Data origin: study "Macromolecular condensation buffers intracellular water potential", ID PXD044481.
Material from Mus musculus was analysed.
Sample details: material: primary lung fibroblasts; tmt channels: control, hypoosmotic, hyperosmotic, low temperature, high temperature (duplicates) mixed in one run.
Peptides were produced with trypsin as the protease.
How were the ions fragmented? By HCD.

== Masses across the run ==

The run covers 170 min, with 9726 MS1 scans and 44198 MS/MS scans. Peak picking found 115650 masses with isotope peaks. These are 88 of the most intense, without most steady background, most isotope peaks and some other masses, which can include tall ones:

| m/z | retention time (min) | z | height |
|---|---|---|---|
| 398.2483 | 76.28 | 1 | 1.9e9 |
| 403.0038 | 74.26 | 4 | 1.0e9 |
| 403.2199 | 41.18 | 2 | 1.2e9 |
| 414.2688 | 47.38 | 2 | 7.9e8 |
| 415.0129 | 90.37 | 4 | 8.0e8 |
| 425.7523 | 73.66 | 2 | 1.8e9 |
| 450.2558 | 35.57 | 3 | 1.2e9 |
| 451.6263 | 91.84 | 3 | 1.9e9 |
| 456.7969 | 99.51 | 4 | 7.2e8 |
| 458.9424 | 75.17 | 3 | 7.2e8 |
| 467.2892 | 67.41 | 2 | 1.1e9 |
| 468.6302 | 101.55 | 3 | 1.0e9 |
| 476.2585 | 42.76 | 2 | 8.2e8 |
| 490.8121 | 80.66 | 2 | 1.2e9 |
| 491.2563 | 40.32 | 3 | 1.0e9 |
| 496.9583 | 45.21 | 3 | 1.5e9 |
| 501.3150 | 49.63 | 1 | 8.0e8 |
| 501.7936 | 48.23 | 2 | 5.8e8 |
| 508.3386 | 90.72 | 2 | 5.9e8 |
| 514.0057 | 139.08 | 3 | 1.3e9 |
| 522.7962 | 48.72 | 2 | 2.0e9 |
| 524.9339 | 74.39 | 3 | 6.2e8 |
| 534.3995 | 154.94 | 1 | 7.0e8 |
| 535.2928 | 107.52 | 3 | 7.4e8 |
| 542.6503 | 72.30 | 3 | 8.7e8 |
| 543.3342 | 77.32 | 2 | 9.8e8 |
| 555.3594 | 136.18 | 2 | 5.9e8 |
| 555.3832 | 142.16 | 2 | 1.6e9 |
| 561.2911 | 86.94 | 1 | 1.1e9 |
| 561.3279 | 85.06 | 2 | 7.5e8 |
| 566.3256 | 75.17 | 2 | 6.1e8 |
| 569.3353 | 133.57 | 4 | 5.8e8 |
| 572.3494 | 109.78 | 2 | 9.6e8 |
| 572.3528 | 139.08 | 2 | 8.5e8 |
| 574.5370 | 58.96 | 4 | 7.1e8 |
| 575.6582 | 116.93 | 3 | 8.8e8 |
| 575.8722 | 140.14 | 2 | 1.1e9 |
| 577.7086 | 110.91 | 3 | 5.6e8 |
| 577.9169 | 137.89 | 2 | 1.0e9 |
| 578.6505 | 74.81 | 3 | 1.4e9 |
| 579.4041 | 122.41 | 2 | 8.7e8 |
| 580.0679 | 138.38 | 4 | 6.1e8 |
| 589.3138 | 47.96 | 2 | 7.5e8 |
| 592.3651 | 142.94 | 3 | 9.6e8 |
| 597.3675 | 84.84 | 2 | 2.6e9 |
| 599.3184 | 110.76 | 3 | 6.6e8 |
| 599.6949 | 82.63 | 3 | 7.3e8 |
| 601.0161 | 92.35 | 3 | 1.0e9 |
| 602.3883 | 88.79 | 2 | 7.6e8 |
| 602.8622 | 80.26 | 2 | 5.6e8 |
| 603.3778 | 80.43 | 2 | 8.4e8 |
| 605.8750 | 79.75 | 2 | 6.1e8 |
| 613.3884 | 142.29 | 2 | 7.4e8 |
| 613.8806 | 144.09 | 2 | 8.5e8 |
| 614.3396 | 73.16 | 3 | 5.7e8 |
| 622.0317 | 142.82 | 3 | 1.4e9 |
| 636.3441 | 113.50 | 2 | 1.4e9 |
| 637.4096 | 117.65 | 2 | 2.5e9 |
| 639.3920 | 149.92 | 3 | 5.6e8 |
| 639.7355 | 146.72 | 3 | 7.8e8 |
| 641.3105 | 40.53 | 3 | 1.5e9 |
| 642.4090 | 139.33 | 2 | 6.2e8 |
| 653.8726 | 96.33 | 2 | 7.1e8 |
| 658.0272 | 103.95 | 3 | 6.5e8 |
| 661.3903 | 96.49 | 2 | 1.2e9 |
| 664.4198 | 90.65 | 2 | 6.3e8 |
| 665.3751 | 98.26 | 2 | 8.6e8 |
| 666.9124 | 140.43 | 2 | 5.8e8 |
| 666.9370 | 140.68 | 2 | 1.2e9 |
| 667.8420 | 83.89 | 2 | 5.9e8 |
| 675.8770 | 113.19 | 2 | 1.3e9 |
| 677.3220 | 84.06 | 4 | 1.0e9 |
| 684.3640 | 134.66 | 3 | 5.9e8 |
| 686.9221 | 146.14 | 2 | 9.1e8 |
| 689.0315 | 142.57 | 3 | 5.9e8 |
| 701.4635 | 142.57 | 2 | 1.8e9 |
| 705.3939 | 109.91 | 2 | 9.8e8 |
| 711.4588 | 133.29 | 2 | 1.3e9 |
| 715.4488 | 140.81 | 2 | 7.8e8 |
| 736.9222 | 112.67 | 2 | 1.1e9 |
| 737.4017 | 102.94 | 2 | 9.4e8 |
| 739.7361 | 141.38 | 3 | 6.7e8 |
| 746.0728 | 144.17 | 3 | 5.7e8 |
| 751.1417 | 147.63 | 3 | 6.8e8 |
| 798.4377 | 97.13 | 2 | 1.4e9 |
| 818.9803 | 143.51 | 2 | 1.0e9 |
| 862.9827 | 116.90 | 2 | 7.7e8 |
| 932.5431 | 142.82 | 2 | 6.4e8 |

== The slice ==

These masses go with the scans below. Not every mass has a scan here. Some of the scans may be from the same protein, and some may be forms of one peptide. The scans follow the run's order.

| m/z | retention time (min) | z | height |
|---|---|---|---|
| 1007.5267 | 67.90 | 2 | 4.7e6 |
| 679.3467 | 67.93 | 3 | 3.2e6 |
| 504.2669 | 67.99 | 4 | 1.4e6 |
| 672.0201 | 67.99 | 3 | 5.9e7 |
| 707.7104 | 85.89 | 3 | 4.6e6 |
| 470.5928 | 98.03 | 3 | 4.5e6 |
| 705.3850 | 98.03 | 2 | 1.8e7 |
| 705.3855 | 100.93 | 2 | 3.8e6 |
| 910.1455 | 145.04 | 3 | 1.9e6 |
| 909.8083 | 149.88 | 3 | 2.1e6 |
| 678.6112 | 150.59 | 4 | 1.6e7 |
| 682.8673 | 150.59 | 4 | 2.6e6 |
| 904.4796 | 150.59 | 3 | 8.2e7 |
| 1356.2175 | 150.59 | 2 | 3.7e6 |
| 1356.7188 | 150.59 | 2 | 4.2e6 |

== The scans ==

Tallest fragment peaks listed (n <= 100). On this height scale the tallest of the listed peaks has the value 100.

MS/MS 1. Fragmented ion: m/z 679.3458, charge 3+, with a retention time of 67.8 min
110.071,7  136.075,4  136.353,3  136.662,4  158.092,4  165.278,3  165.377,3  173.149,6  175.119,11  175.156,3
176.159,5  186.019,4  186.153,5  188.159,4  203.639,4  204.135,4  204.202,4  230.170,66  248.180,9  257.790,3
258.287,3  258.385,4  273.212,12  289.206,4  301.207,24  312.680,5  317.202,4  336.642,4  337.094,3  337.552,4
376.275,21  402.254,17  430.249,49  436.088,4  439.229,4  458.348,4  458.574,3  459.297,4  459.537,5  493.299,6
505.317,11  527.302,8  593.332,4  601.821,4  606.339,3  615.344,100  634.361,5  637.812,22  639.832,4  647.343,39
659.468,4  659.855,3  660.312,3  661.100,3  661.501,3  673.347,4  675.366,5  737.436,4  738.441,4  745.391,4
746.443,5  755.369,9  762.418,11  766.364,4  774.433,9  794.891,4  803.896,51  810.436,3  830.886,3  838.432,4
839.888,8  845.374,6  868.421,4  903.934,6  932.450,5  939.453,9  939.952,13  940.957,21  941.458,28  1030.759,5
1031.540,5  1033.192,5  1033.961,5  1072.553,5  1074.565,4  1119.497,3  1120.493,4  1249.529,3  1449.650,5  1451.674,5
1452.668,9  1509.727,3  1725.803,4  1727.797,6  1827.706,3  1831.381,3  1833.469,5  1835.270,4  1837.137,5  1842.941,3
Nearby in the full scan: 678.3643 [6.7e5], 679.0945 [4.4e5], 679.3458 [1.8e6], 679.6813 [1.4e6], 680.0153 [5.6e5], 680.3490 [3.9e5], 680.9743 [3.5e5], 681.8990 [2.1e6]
Assignment: unknown

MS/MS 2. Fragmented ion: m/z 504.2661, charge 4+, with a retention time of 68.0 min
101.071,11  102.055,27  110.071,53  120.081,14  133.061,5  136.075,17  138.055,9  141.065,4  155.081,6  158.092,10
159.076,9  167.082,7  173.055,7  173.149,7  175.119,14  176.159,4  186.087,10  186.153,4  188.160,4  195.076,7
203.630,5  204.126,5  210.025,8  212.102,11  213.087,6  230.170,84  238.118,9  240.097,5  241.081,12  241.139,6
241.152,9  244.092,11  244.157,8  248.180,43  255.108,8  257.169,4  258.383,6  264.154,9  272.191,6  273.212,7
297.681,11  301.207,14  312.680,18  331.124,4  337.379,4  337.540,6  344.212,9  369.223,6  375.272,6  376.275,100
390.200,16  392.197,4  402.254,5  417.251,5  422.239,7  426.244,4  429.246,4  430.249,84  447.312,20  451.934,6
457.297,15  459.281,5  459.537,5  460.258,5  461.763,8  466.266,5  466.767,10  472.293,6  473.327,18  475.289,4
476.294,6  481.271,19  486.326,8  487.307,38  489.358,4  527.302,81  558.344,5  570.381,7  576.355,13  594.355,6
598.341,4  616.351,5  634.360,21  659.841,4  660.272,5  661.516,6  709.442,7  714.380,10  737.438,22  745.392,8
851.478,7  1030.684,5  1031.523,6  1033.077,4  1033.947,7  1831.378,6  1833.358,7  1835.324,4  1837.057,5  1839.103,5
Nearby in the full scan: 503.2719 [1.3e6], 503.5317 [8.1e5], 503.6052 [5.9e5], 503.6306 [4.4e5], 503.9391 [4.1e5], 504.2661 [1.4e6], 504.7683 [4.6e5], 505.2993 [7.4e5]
Assignment: [+229.1629]-AEPPLNASAGDQEEK[+229.1629]
Estimated probability: 99%
Source protein: Hypoxia up-regulated protein 1 (Hyou1, Q9JKR6)
Explained peaks:
imm Q 101.07
imm E 102.06
tag ion 230.17
internal-AGD 244.09
y2-H2O++ 244.16
a1 273.21
b1 301.21
internal-SAGD 331.12
y1 376.28
a2 402.25
internal-PPLN 422.24
b2 430.25
y2-H2O 487.31
b3 527.30
y3-H2O 616.35
y3 634.36
a5 709.44
b5 737.44
y4-NH3 745.39
b6 851.48

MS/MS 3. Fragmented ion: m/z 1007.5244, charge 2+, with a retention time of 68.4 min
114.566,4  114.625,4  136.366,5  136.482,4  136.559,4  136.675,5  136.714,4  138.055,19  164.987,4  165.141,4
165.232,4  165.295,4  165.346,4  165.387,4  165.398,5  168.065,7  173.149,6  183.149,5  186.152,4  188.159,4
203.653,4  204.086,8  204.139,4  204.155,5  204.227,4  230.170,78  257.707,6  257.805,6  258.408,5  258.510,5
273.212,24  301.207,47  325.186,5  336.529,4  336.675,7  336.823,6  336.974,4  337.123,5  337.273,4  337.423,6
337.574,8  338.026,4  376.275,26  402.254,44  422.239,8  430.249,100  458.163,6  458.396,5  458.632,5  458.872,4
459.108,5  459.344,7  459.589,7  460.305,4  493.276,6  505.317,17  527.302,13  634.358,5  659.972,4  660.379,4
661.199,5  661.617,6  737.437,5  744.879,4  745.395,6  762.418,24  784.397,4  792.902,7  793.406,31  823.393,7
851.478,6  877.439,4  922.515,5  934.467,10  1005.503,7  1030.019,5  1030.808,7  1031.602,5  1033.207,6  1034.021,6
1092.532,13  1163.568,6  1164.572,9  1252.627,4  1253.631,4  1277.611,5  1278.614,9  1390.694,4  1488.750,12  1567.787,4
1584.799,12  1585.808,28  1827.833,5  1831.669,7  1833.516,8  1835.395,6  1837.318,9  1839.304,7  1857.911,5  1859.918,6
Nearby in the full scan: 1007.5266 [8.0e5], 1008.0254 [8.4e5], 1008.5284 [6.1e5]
The same neutral mass as scan 2, in a different charge state and at about the same time. Shared peaks include that scan's b1, b2, b3, b5, b6, y1 and y3.
Assignment: [+229.1629]-AEPPLNASAGDQEEK[+229.1629]
Estimated probability: 99%
Source protein: Hypoxia up-regulated protein 1 (Hyou1, Q9JKR6)
Explained peaks:
tag ion 230.17
a1 273.21
b1 301.21
internal-PLN 325.19
y1 376.28
a2 402.25
internal-PPLN 422.24
b2 430.25
internal-PPLNA 493.28
y2 505.32
b3 527.30
y3 634.36
b5 737.44
y4-NH3 745.40
y4 762.42
y13-NH3++ 784.40
y13++ 792.90
b6 851.48
y5 877.44
b7 922.52
y6 934.47
y7 1005.50
y8 1092.53
y9 1163.57
y9 iso1 1164.57
b11 1252.63
b11 iso1 1253.63
y10 1277.61
y11 1390.69
y13-NH3 1567.79
y13 1584.80

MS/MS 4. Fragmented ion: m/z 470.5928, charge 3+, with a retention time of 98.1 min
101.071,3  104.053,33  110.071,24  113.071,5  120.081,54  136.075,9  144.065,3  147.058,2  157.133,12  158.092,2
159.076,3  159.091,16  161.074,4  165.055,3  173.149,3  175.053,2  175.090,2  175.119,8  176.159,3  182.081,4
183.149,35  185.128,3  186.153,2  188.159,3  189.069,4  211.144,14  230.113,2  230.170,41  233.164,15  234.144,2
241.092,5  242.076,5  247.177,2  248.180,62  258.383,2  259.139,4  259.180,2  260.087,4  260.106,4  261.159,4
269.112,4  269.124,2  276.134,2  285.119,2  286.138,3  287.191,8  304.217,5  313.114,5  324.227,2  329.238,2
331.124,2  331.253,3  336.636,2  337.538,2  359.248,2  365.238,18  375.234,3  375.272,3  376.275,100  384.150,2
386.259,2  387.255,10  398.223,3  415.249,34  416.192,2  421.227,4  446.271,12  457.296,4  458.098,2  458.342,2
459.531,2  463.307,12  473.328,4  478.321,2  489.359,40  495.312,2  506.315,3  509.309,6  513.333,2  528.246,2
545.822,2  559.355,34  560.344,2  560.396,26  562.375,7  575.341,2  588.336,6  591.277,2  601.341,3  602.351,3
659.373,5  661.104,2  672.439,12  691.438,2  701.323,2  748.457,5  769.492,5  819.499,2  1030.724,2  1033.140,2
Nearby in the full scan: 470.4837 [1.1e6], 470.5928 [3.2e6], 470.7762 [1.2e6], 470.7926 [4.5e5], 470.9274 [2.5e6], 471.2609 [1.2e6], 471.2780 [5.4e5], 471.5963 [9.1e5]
Assignment: FLGDSAAGMAIK[+229.1629]
Estimated probability: 99%
Source protein: Hypoxia up-regulated protein 1 (Hyou1, Q9JKR6)
Explained peaks:
imm M 104.05
imm F 120.08
internal-SAA 230.11
tag ion 230.17
a2 233.16
internal-GDS-H2O 242.08
internal-GDS 260.09
internal-AGM 260.11
b2 261.16
internal-LGD 286.14
internal-GDSA 331.12
y1-NH3 359.25
y1 376.28
y2 489.36
y3 560.40
b6 591.28
y4 691.44
b8-H2O 701.32
y5 748.46
y6 819.50

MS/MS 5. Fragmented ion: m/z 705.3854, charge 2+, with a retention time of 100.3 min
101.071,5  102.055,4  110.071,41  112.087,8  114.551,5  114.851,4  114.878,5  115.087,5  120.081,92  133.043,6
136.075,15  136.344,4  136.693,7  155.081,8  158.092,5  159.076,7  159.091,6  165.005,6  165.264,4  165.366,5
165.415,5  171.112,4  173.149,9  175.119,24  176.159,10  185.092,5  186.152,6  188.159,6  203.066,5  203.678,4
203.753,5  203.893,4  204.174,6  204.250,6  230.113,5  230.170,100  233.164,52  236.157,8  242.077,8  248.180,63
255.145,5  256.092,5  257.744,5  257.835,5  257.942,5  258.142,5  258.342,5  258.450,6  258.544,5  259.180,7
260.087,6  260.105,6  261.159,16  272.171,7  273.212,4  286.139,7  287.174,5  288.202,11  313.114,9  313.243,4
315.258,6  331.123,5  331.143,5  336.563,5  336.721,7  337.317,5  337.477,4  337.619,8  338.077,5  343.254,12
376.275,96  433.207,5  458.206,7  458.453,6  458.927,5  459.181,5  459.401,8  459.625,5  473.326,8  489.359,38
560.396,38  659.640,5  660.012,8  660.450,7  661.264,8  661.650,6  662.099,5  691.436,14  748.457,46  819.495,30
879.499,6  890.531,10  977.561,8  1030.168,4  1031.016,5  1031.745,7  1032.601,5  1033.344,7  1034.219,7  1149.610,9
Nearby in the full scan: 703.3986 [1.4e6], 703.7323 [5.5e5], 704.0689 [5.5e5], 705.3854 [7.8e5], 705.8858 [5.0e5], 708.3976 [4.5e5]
Same neutral mass as scan 4, at another charge, but 2 min later. Shared peaks include that scan's b2, y1, y2, y3, y4, y5 and y6.
Assignment: FLGDSAAGMAIK[+229.1629]
Estimated probability: 99%
Source protein: Hypoxia up-regulated protein 1 (Hyou1, Q9JKR6)
Explained peaks:
imm F 120.08
internal-SAA 230.11
tag ion 230.17
a2 233.16
internal-GDS-H2O 242.08
internal-GDS 260.09
internal-AGM 260.11
b2 261.16
internal-LGD 286.14
internal-GDSA 331.12
internal-AAGM 331.14
y1 376.28
b4 433.21
y2 489.36
y3 560.40
y4 691.44
y5 748.46
y6 819.50
y7 890.53
y8 977.56
y10 1149.61

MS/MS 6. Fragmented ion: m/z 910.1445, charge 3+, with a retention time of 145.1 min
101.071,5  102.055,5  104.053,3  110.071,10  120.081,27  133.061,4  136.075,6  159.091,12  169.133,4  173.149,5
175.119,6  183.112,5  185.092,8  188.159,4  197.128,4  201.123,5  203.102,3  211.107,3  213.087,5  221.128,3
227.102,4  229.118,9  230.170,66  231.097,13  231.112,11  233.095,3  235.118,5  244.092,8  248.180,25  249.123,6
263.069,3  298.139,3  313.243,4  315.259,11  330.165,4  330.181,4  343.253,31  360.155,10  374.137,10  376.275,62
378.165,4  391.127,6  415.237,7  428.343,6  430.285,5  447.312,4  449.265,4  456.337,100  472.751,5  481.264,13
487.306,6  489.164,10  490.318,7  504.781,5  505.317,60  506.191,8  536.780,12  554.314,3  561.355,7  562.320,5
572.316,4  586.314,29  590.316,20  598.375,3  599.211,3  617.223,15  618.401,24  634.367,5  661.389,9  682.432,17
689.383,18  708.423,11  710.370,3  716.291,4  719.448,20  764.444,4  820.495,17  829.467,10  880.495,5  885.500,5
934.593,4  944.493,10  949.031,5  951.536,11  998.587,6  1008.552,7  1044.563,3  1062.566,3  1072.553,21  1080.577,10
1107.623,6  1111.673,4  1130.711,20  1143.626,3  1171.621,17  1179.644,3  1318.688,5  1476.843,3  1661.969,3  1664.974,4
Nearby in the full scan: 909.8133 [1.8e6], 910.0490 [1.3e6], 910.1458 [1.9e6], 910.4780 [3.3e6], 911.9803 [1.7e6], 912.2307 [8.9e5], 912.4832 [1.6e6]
Assignment: [+229.1629]-LIPEM[+15.9949]DQVFTEVEMTTLEK[+229.1629] with an M+1 precursor
Estimated probability: 99%
Source protein: Hypoxia up-regulated protein 1 (Hyou1, Q9JKR6)
Explained peaks:
imm Q 101.07
imm E 102.06
imm M 104.05
imm F 120.08
internal-TT-H2O 185.09
internal-EV-CO 201.12
internal-TT 203.10
internal-EV-H2O 211.11
internal-TE-H2O 213.09
internal-FT-CO 221.13
internal-PE 227.10
internal-EV 229.12
tag ion 230.17
internal-TE 231.10
internal-FT-H2O 231.11
internal-MT 233.10
internal-DQ 244.09
internal-FT 249.12
internal-M[+15.9949]D 263.07
a1 315.26
internal-TEV 330.17
b1 343.25
internal-FTE-H2O 360.16
internal-PEM[+15.9949] 374.14
y1 376.28
internal-FTE 378.17
internal-M[+15.9949]DQ 391.13
a2 428.34
b2 456.34
y2-H2O 487.31
internal-PEM[+15.9949]D 489.16
y2 505.32
internal-PEM[+15.9949]DQ 617.22
y3 618.40
b4 682.43
internal-PEM[+15.9949]DQV 716.29
y4 719.45
y5 820.50
b5 829.47
b6-CH4SO 880.50
b6 944.49
y6 951.54
b7-CH4SO 1008.55
a7 1044.56
y7-H2O 1062.57
b7 1072.55
y7 1080.58
b8-CH4SO 1107.62
a8 1143.63
b8 1171.62
y8 1179.64
b9 1318.69

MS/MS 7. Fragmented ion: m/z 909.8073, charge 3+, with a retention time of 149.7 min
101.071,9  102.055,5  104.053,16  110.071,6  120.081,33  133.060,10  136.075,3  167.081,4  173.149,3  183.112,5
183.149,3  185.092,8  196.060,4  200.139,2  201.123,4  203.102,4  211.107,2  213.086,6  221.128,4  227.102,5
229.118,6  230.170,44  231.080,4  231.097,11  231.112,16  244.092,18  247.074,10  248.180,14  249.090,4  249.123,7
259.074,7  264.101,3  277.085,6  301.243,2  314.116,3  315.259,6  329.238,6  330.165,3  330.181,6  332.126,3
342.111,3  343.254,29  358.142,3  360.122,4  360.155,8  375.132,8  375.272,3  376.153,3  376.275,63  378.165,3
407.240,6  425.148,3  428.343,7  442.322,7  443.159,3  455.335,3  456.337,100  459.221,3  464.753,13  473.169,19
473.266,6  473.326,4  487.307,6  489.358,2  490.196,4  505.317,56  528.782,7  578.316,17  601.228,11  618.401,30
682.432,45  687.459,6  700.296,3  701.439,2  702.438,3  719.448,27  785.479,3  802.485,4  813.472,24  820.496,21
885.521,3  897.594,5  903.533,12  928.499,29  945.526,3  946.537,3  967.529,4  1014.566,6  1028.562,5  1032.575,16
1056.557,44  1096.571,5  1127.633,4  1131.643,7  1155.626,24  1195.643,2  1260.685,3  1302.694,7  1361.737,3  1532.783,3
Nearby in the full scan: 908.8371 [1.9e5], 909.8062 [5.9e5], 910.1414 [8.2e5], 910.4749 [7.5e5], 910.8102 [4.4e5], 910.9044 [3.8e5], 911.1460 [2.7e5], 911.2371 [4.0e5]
Assignment: [+229.1629]-LIPEMDQVFTEVEM[+15.9949]TTLEK[+229.1629]
Estimated probability: 99%
Source protein: Hypoxia up-regulated protein 1 (Hyou1, Q9JKR6)
Explained peaks:
imm Q 101.07
imm E 102.06
imm M 104.05
imm F 120.08
internal-TT-H2O 185.09
internal-EV-CO 201.12
internal-TT 203.10
internal-EV-H2O 211.11
internal-TE-H2O 213.09
internal-FT-CO 221.13
internal-PE 227.10
internal-EV 229.12
tag ion 230.17
internal-M[+15.9949]T-H2O 231.08
internal-TE 231.10
internal-FT-H2O 231.11
internal-DQ 244.09
internal-MD 247.07
internal-M[+15.9949]T 249.09
internal-FT 249.12
internal-EM[+15.9949]-H2O 259.07
internal-EM[+15.9949] 277.09
a1 315.26
internal-TEV 330.17
b1 343.25
internal-PEM 358.14
internal-FTE-H2O 360.16
internal-MDQ 375.13
internal-VEM[+15.9949] 376.15
y1 376.28
internal-FTE 378.17
a2 428.34
b2 456.34
internal-PEMD 473.17
y2-H2O 487.31
y2 505.32
internal-PEMDQ 601.23
y3 618.40
b4 682.43
internal-PEMDQV 700.30
y4-H2O 701.44
y4 719.45
a5 785.48
y5-H2O 802.49
b5 813.47
y5 820.50
y6-CH4SO 903.53
b6 928.50
y6 967.53
a7 1028.56
y7-CH4SO 1032.58
b7 1056.56
y7 1096.57
a8 1127.63
y8-CH4SO 1131.64
b8 1155.63
y8 1195.64
y9-CH4SO 1260.69
b9 1302.69
y10-CH4SO 1361.74
b11 1532.78

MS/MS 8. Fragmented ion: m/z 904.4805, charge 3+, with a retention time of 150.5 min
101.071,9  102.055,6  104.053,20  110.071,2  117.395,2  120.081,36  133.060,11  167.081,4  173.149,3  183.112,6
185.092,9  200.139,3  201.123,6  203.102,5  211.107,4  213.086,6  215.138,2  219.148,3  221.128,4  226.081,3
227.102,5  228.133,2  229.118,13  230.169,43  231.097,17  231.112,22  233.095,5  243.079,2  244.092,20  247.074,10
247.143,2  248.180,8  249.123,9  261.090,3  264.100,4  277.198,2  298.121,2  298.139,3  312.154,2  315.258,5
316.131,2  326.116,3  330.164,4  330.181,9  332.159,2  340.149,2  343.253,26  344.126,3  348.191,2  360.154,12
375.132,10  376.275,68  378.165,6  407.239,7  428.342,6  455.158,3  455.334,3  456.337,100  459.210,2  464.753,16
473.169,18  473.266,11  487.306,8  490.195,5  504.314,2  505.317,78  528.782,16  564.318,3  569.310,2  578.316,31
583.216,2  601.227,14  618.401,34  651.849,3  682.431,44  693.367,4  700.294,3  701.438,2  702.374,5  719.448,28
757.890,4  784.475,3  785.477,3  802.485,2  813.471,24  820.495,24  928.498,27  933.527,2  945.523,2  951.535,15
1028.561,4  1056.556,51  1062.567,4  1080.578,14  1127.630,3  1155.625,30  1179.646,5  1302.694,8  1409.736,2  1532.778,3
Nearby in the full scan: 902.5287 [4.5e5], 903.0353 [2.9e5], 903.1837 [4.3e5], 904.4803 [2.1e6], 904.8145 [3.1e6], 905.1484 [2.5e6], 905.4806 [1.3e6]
Compared with scan 7, this peptide measures about 15.98 Da lighter. The peaks in common include that scan's b8, b9, b11, y1, y2, y3, y4 and y5. Moved by the same mass: that scan's y6 to 951.54, y7 to 1080.58, y8 to 1179.65.
Assignment: [+229.1629]-LIPEMDQVFTEVEMTTLEK[+229.1629]
Estimated probability: 99%
Source protein: Hypoxia up-regulated protein 1 (Hyou1, Q9JKR6)
Explained peaks:
imm Q 101.07
imm E 102.06
imm M 104.05
imm F 120.08
internal-TT-H2O 185.09
internal-QV-CO 200.14
internal-EV-CO 201.12
internal-TT 203.10
internal-EV-H2O 211.11
internal-TE-H2O 213.09
internal-TL 215.14
internal-VF-CO 219.15
internal-FT-CO 221.13
internal-PE 227.10
internal-QV 228.13
internal-EV 229.12
tag ion 230.17
internal-TE 231.10
internal-FT-H2O 231.11
internal-MT 233.10
internal-EM-H2O 243.08
internal-DQ 244.09
internal-MD 247.07
internal-VF 247.14
internal-FT 249.12
internal-EM 261.09
internal-TEV-H2O 312.15
a1 315.26
internal-TEV 330.16
internal-VFT-H2O 330.18
b1 343.25
internal-VFT 348.19
internal-VEM 360.15
internal-MDQ 375.13
y1 376.28
internal-FTE 378.17
a2 428.34
b2 456.34
internal-TEVE 459.21
internal-PEMD 473.17
y2-H2O 487.31
y2 505.32
internal-PEMDQ 601.23
y3 618.40
b4 682.43
internal-PEMDQV 700.29
y4-H2O 701.44
y4 719.45
a5 785.48
y5-H2O 802.49
b5 813.47
y5 820.50
b6 928.50
y6-H2O 933.53
y6 951.54
a7 1028.56
b7 1056.56
y7-H2O 1062.57
y7 1080.58
a8 1127.63
b8 1155.63
y8 1179.65
b9 1302.69
y10 1409.74
b11 1532.78

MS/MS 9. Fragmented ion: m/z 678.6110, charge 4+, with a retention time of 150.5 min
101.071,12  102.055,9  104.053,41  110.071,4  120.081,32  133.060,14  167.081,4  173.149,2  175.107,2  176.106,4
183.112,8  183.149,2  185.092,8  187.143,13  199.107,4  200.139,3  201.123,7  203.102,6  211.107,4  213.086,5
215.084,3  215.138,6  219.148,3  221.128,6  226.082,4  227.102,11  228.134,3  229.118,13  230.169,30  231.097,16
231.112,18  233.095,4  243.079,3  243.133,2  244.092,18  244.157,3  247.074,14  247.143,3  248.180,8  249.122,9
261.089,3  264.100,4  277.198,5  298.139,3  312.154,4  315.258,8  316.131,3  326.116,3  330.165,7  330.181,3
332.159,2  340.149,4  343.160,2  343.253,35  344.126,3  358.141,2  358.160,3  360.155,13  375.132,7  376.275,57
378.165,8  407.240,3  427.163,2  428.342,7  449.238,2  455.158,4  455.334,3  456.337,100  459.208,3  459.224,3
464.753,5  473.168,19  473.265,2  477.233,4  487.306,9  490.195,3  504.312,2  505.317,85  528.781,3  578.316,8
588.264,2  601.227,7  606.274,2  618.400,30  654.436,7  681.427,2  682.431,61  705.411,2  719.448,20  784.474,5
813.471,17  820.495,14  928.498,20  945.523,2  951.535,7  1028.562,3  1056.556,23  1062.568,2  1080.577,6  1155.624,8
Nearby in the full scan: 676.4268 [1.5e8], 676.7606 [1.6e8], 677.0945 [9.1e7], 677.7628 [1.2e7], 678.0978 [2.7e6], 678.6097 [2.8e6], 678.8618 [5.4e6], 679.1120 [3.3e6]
Same neutral mass as scan 8, in a different charge state and at about the same time. The peaks in common include scan 8's b8, y1, y2, y3, y4, y5, y6 and y7.
Assignment: [+229.1629]-LIPEMDQVFTEVEMTTLEK[+229.1629]
Estimated probability: 99%
Source protein: Hypoxia up-regulated protein 1 (Hyou1, Q9JKR6)
Explained peaks:
imm Q 101.07
imm E 102.06
imm M 104.05
imm F 120.08
internal-TT-CO 175.11
internal-TT-H2O 185.09
internal-TL-CO 187.14
internal-PE-CO 199.11
internal-QV-CO 200.14
internal-EV-CO 201.12
internal-TT 203.10
internal-EV-H2O 211.11
internal-TE-H2O 213.09
internal-MT-H2O 215.08
internal-TL 215.14
internal-VF-CO 219.15
internal-FT-CO 221.13
internal-PE 227.10
internal-QV 228.13
internal-EV 229.12
tag ion 230.17
internal-TE 231.10
internal-FT-H2O 231.11
internal-MT 233.10
internal-EM-H2O 243.08
internal-LE 243.13
internal-DQ 244.09
y2-H2O++ 244.16
internal-MD 247.07
internal-VF 247.14
internal-FT 249.12
internal-EM 261.09
internal-TEV-H2O 312.15
a1 315.26
internal-TEV 330.17
internal-EVE-H2O 340.15
internal-DQV 343.16
b1 343.25
internal-PEM 358.14
internal-EVE 358.16
internal-VEM 360.16
internal-MDQ 375.13
y1 376.28
internal-FTE 378.17
a2 428.34
b2 456.34
internal-TEVE 459.21
internal-PEMD 473.17
internal-VFTE 477.23
y2-H2O 487.31
y2 505.32
internal-PEMDQ 601.23
y3 618.40
a4 654.44
b4 682.43
y4 719.45
b5 813.47
y5 820.50
b6 928.50
y6 951.54
a7 1028.56
b7 1056.56
y7-H2O 1062.57
y7 1080.58
b8 1155.62

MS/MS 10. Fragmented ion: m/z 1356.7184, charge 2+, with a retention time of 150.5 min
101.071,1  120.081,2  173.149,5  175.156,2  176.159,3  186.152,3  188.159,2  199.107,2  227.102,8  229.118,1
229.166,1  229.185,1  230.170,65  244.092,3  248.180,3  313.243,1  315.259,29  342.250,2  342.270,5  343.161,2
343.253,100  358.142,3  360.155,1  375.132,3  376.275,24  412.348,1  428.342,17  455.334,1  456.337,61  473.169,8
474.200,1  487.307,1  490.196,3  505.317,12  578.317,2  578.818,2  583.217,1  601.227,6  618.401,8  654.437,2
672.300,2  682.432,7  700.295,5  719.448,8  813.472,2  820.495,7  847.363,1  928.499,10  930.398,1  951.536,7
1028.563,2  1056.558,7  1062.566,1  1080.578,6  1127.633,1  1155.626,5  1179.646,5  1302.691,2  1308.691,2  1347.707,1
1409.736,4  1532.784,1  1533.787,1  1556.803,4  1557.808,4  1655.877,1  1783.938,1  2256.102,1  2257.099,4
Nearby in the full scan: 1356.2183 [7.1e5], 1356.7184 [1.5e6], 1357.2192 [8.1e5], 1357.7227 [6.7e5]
Assignment: [+229.1629]-LIPEMDQVFTEVEMTTLEK[+229.1629] with an M+1 precursor
Estimated probability: 99%
Source protein: Hypoxia up-regulated protein 1 (Hyou1, Q9JKR6)
Explained peaks:
imm Q 101.07
imm F 120.08
internal-PE-CO 199.11
internal-PE 227.10
internal-EV 229.12
tag ion 230.17
internal-DQ 244.09
a1 315.26
internal-DQV 343.16
b1 343.25
internal-PEM 358.14
internal-VEM 360.16
internal-MDQ 375.13
y1 376.28
a2 428.34
b2 456.34
internal-PEMD 473.17
internal-MDQV 474.20
y2-H2O 487.31
y2 505.32
internal-PEMDQ 601.23
y3 618.40
a4 654.44
b4 682.43
internal-PEMDQV 700.30
y4 719.45
b5 813.47
y5 820.50
b6 928.50
y6 951.54
a7 1028.56
b7 1056.56
y7-H2O 1062.57
y7 1080.58
a8 1127.63
b8 1155.63
y8 1179.65
b9 1302.69
y9 1308.69
parent-NH3++ 1347.71
y10 1409.74
b11 1532.78
b11 iso1 1533.79
y11 1556.80
y11 iso1 1557.81
y12 1655.88
y13 1783.94
y17 2256.10
y17 iso1 2257.10

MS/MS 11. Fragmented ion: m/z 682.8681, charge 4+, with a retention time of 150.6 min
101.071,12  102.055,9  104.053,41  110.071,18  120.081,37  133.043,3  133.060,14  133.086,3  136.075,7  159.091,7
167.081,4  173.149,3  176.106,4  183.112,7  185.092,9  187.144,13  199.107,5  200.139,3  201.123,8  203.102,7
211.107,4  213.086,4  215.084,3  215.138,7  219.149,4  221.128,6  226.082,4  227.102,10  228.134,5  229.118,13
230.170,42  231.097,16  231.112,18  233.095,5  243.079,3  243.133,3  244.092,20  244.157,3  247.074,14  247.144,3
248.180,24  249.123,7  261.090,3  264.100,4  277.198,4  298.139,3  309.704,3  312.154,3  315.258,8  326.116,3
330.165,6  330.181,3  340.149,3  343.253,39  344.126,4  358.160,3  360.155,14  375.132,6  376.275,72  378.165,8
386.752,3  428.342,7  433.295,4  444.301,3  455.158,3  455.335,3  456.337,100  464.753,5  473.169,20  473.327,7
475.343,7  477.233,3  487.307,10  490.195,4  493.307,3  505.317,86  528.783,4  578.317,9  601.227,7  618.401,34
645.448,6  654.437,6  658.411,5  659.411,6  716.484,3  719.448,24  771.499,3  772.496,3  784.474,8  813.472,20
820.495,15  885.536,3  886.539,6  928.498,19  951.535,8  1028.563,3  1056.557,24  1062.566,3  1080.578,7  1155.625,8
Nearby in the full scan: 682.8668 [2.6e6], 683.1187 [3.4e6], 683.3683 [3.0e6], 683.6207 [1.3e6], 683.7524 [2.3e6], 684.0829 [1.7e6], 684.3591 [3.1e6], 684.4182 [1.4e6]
Assignment: [+229.1629]-LIPEMDQVFTEVEM[+15.9949]TTLEK[+229.1629] with an M+1 precursor
Estimated probability: 90%
Source protein: Hypoxia up-regulated protein 1 (Hyou1, Q9JKR6)
Explained peaks:
imm Q 101.07
imm E 102.06
imm M 104.05
imm F 120.08
internal-TT-H2O 185.09
internal-TL-CO 187.14
internal-PE-CO 199.11
internal-QV-CO 200.14
internal-EV-CO 201.12
internal-TT 203.10
internal-EV-H2O 211.11
internal-TE-H2O 213.09
internal-TL 215.14
internal-VF-CO 219.15
internal-FT-CO 221.13
internal-PE 227.10
internal-QV 228.13
internal-EV 229.12
tag ion 230.17
internal-TE 231.10
internal-FT-H2O 231.11
internal-EM-CO 233.10
internal-EM-H2O 243.08
internal-LE 243.13
internal-DQ 244.09
y2-H2O++ 244.16
internal-MD 247.07
internal-VF 247.14
internal-FT 249.12
internal-EM 261.09
y3++ 309.70
internal-TEV-H2O 312.15
a1 315.26
internal-TEV 330.17
internal-EVE-H2O 340.15
b1 343.25
internal-EVE 358.16
internal-FTE-H2O 360.16
internal-MDQ 375.13
y1 376.28
internal-FTE 378.17
a2 428.34
b2 456.34
internal-PEMD 473.17
internal-VFTE 477.23
y2-H2O 487.31
y2 505.32
internal-PEMDQ 601.23
y3 618.40
y4 719.45
b5 813.47
y5 820.50
b6 928.50
a7 1028.56
b7 1056.56
b8 1155.63

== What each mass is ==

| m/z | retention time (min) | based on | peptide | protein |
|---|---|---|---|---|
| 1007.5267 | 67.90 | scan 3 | [+229.1629]-AEPPLNASAGDQEEK[+229.1629] | Hyou1 |
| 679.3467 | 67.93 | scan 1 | unknown | - |
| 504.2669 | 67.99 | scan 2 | [+229.1629]-AEPPLNASAGDQEEK[+229.1629] | Hyou1 |
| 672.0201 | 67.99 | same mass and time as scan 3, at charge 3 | [+229.1629]-AEPPLNASAGDQEEK[+229.1629] | Hyou1 |
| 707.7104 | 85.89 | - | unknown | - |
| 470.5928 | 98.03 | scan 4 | FLGDSAAGMAIK[+229.1629] | Hyou1 |
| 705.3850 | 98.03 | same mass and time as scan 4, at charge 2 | FLGDSAAGMAIK[+229.1629] | Hyou1 |
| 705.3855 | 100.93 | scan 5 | FLGDSAAGMAIK[+229.1629] | Hyou1 |
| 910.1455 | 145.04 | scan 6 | [+229.1629]-LIPEM[+15.9949]DQVFTEVEMTTLEK[+229.1629] with an M+1 precursor | Hyou1 |
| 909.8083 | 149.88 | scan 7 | [+229.1629]-LIPEMDQVFTEVEM[+15.9949]TTLEK[+229.1629] | Hyou1 |
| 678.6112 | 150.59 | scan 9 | [+229.1629]-LIPEMDQVFTEVEMTTLEK[+229.1629] | Hyou1 |
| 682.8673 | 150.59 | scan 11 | [+229.1629]-LIPEMDQVFTEVEM[+15.9949]TTLEK[+229.1629] with an M+1 precursor | Hyou1 |
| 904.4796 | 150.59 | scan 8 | [+229.1629]-LIPEMDQVFTEVEMTTLEK[+229.1629] | Hyou1 |
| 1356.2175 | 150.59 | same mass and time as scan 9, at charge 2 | [+229.1629]-LIPEMDQVFTEVEMTTLEK[+229.1629] | Hyou1 |
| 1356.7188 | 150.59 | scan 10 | [+229.1629]-LIPEMDQVFTEVEMTTLEK[+229.1629] with an M+1 precursor | Hyou1 |

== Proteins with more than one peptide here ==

- Scans 2, 3, 4, 5, 6, 7, 8, 9, 10 and 11: 3 peptides of Hypoxia up-regulated protein 1 (Hyou1, Q9JKR6). These scans cover residues 80-91, 841-859 and 926-940 of its 999 residues.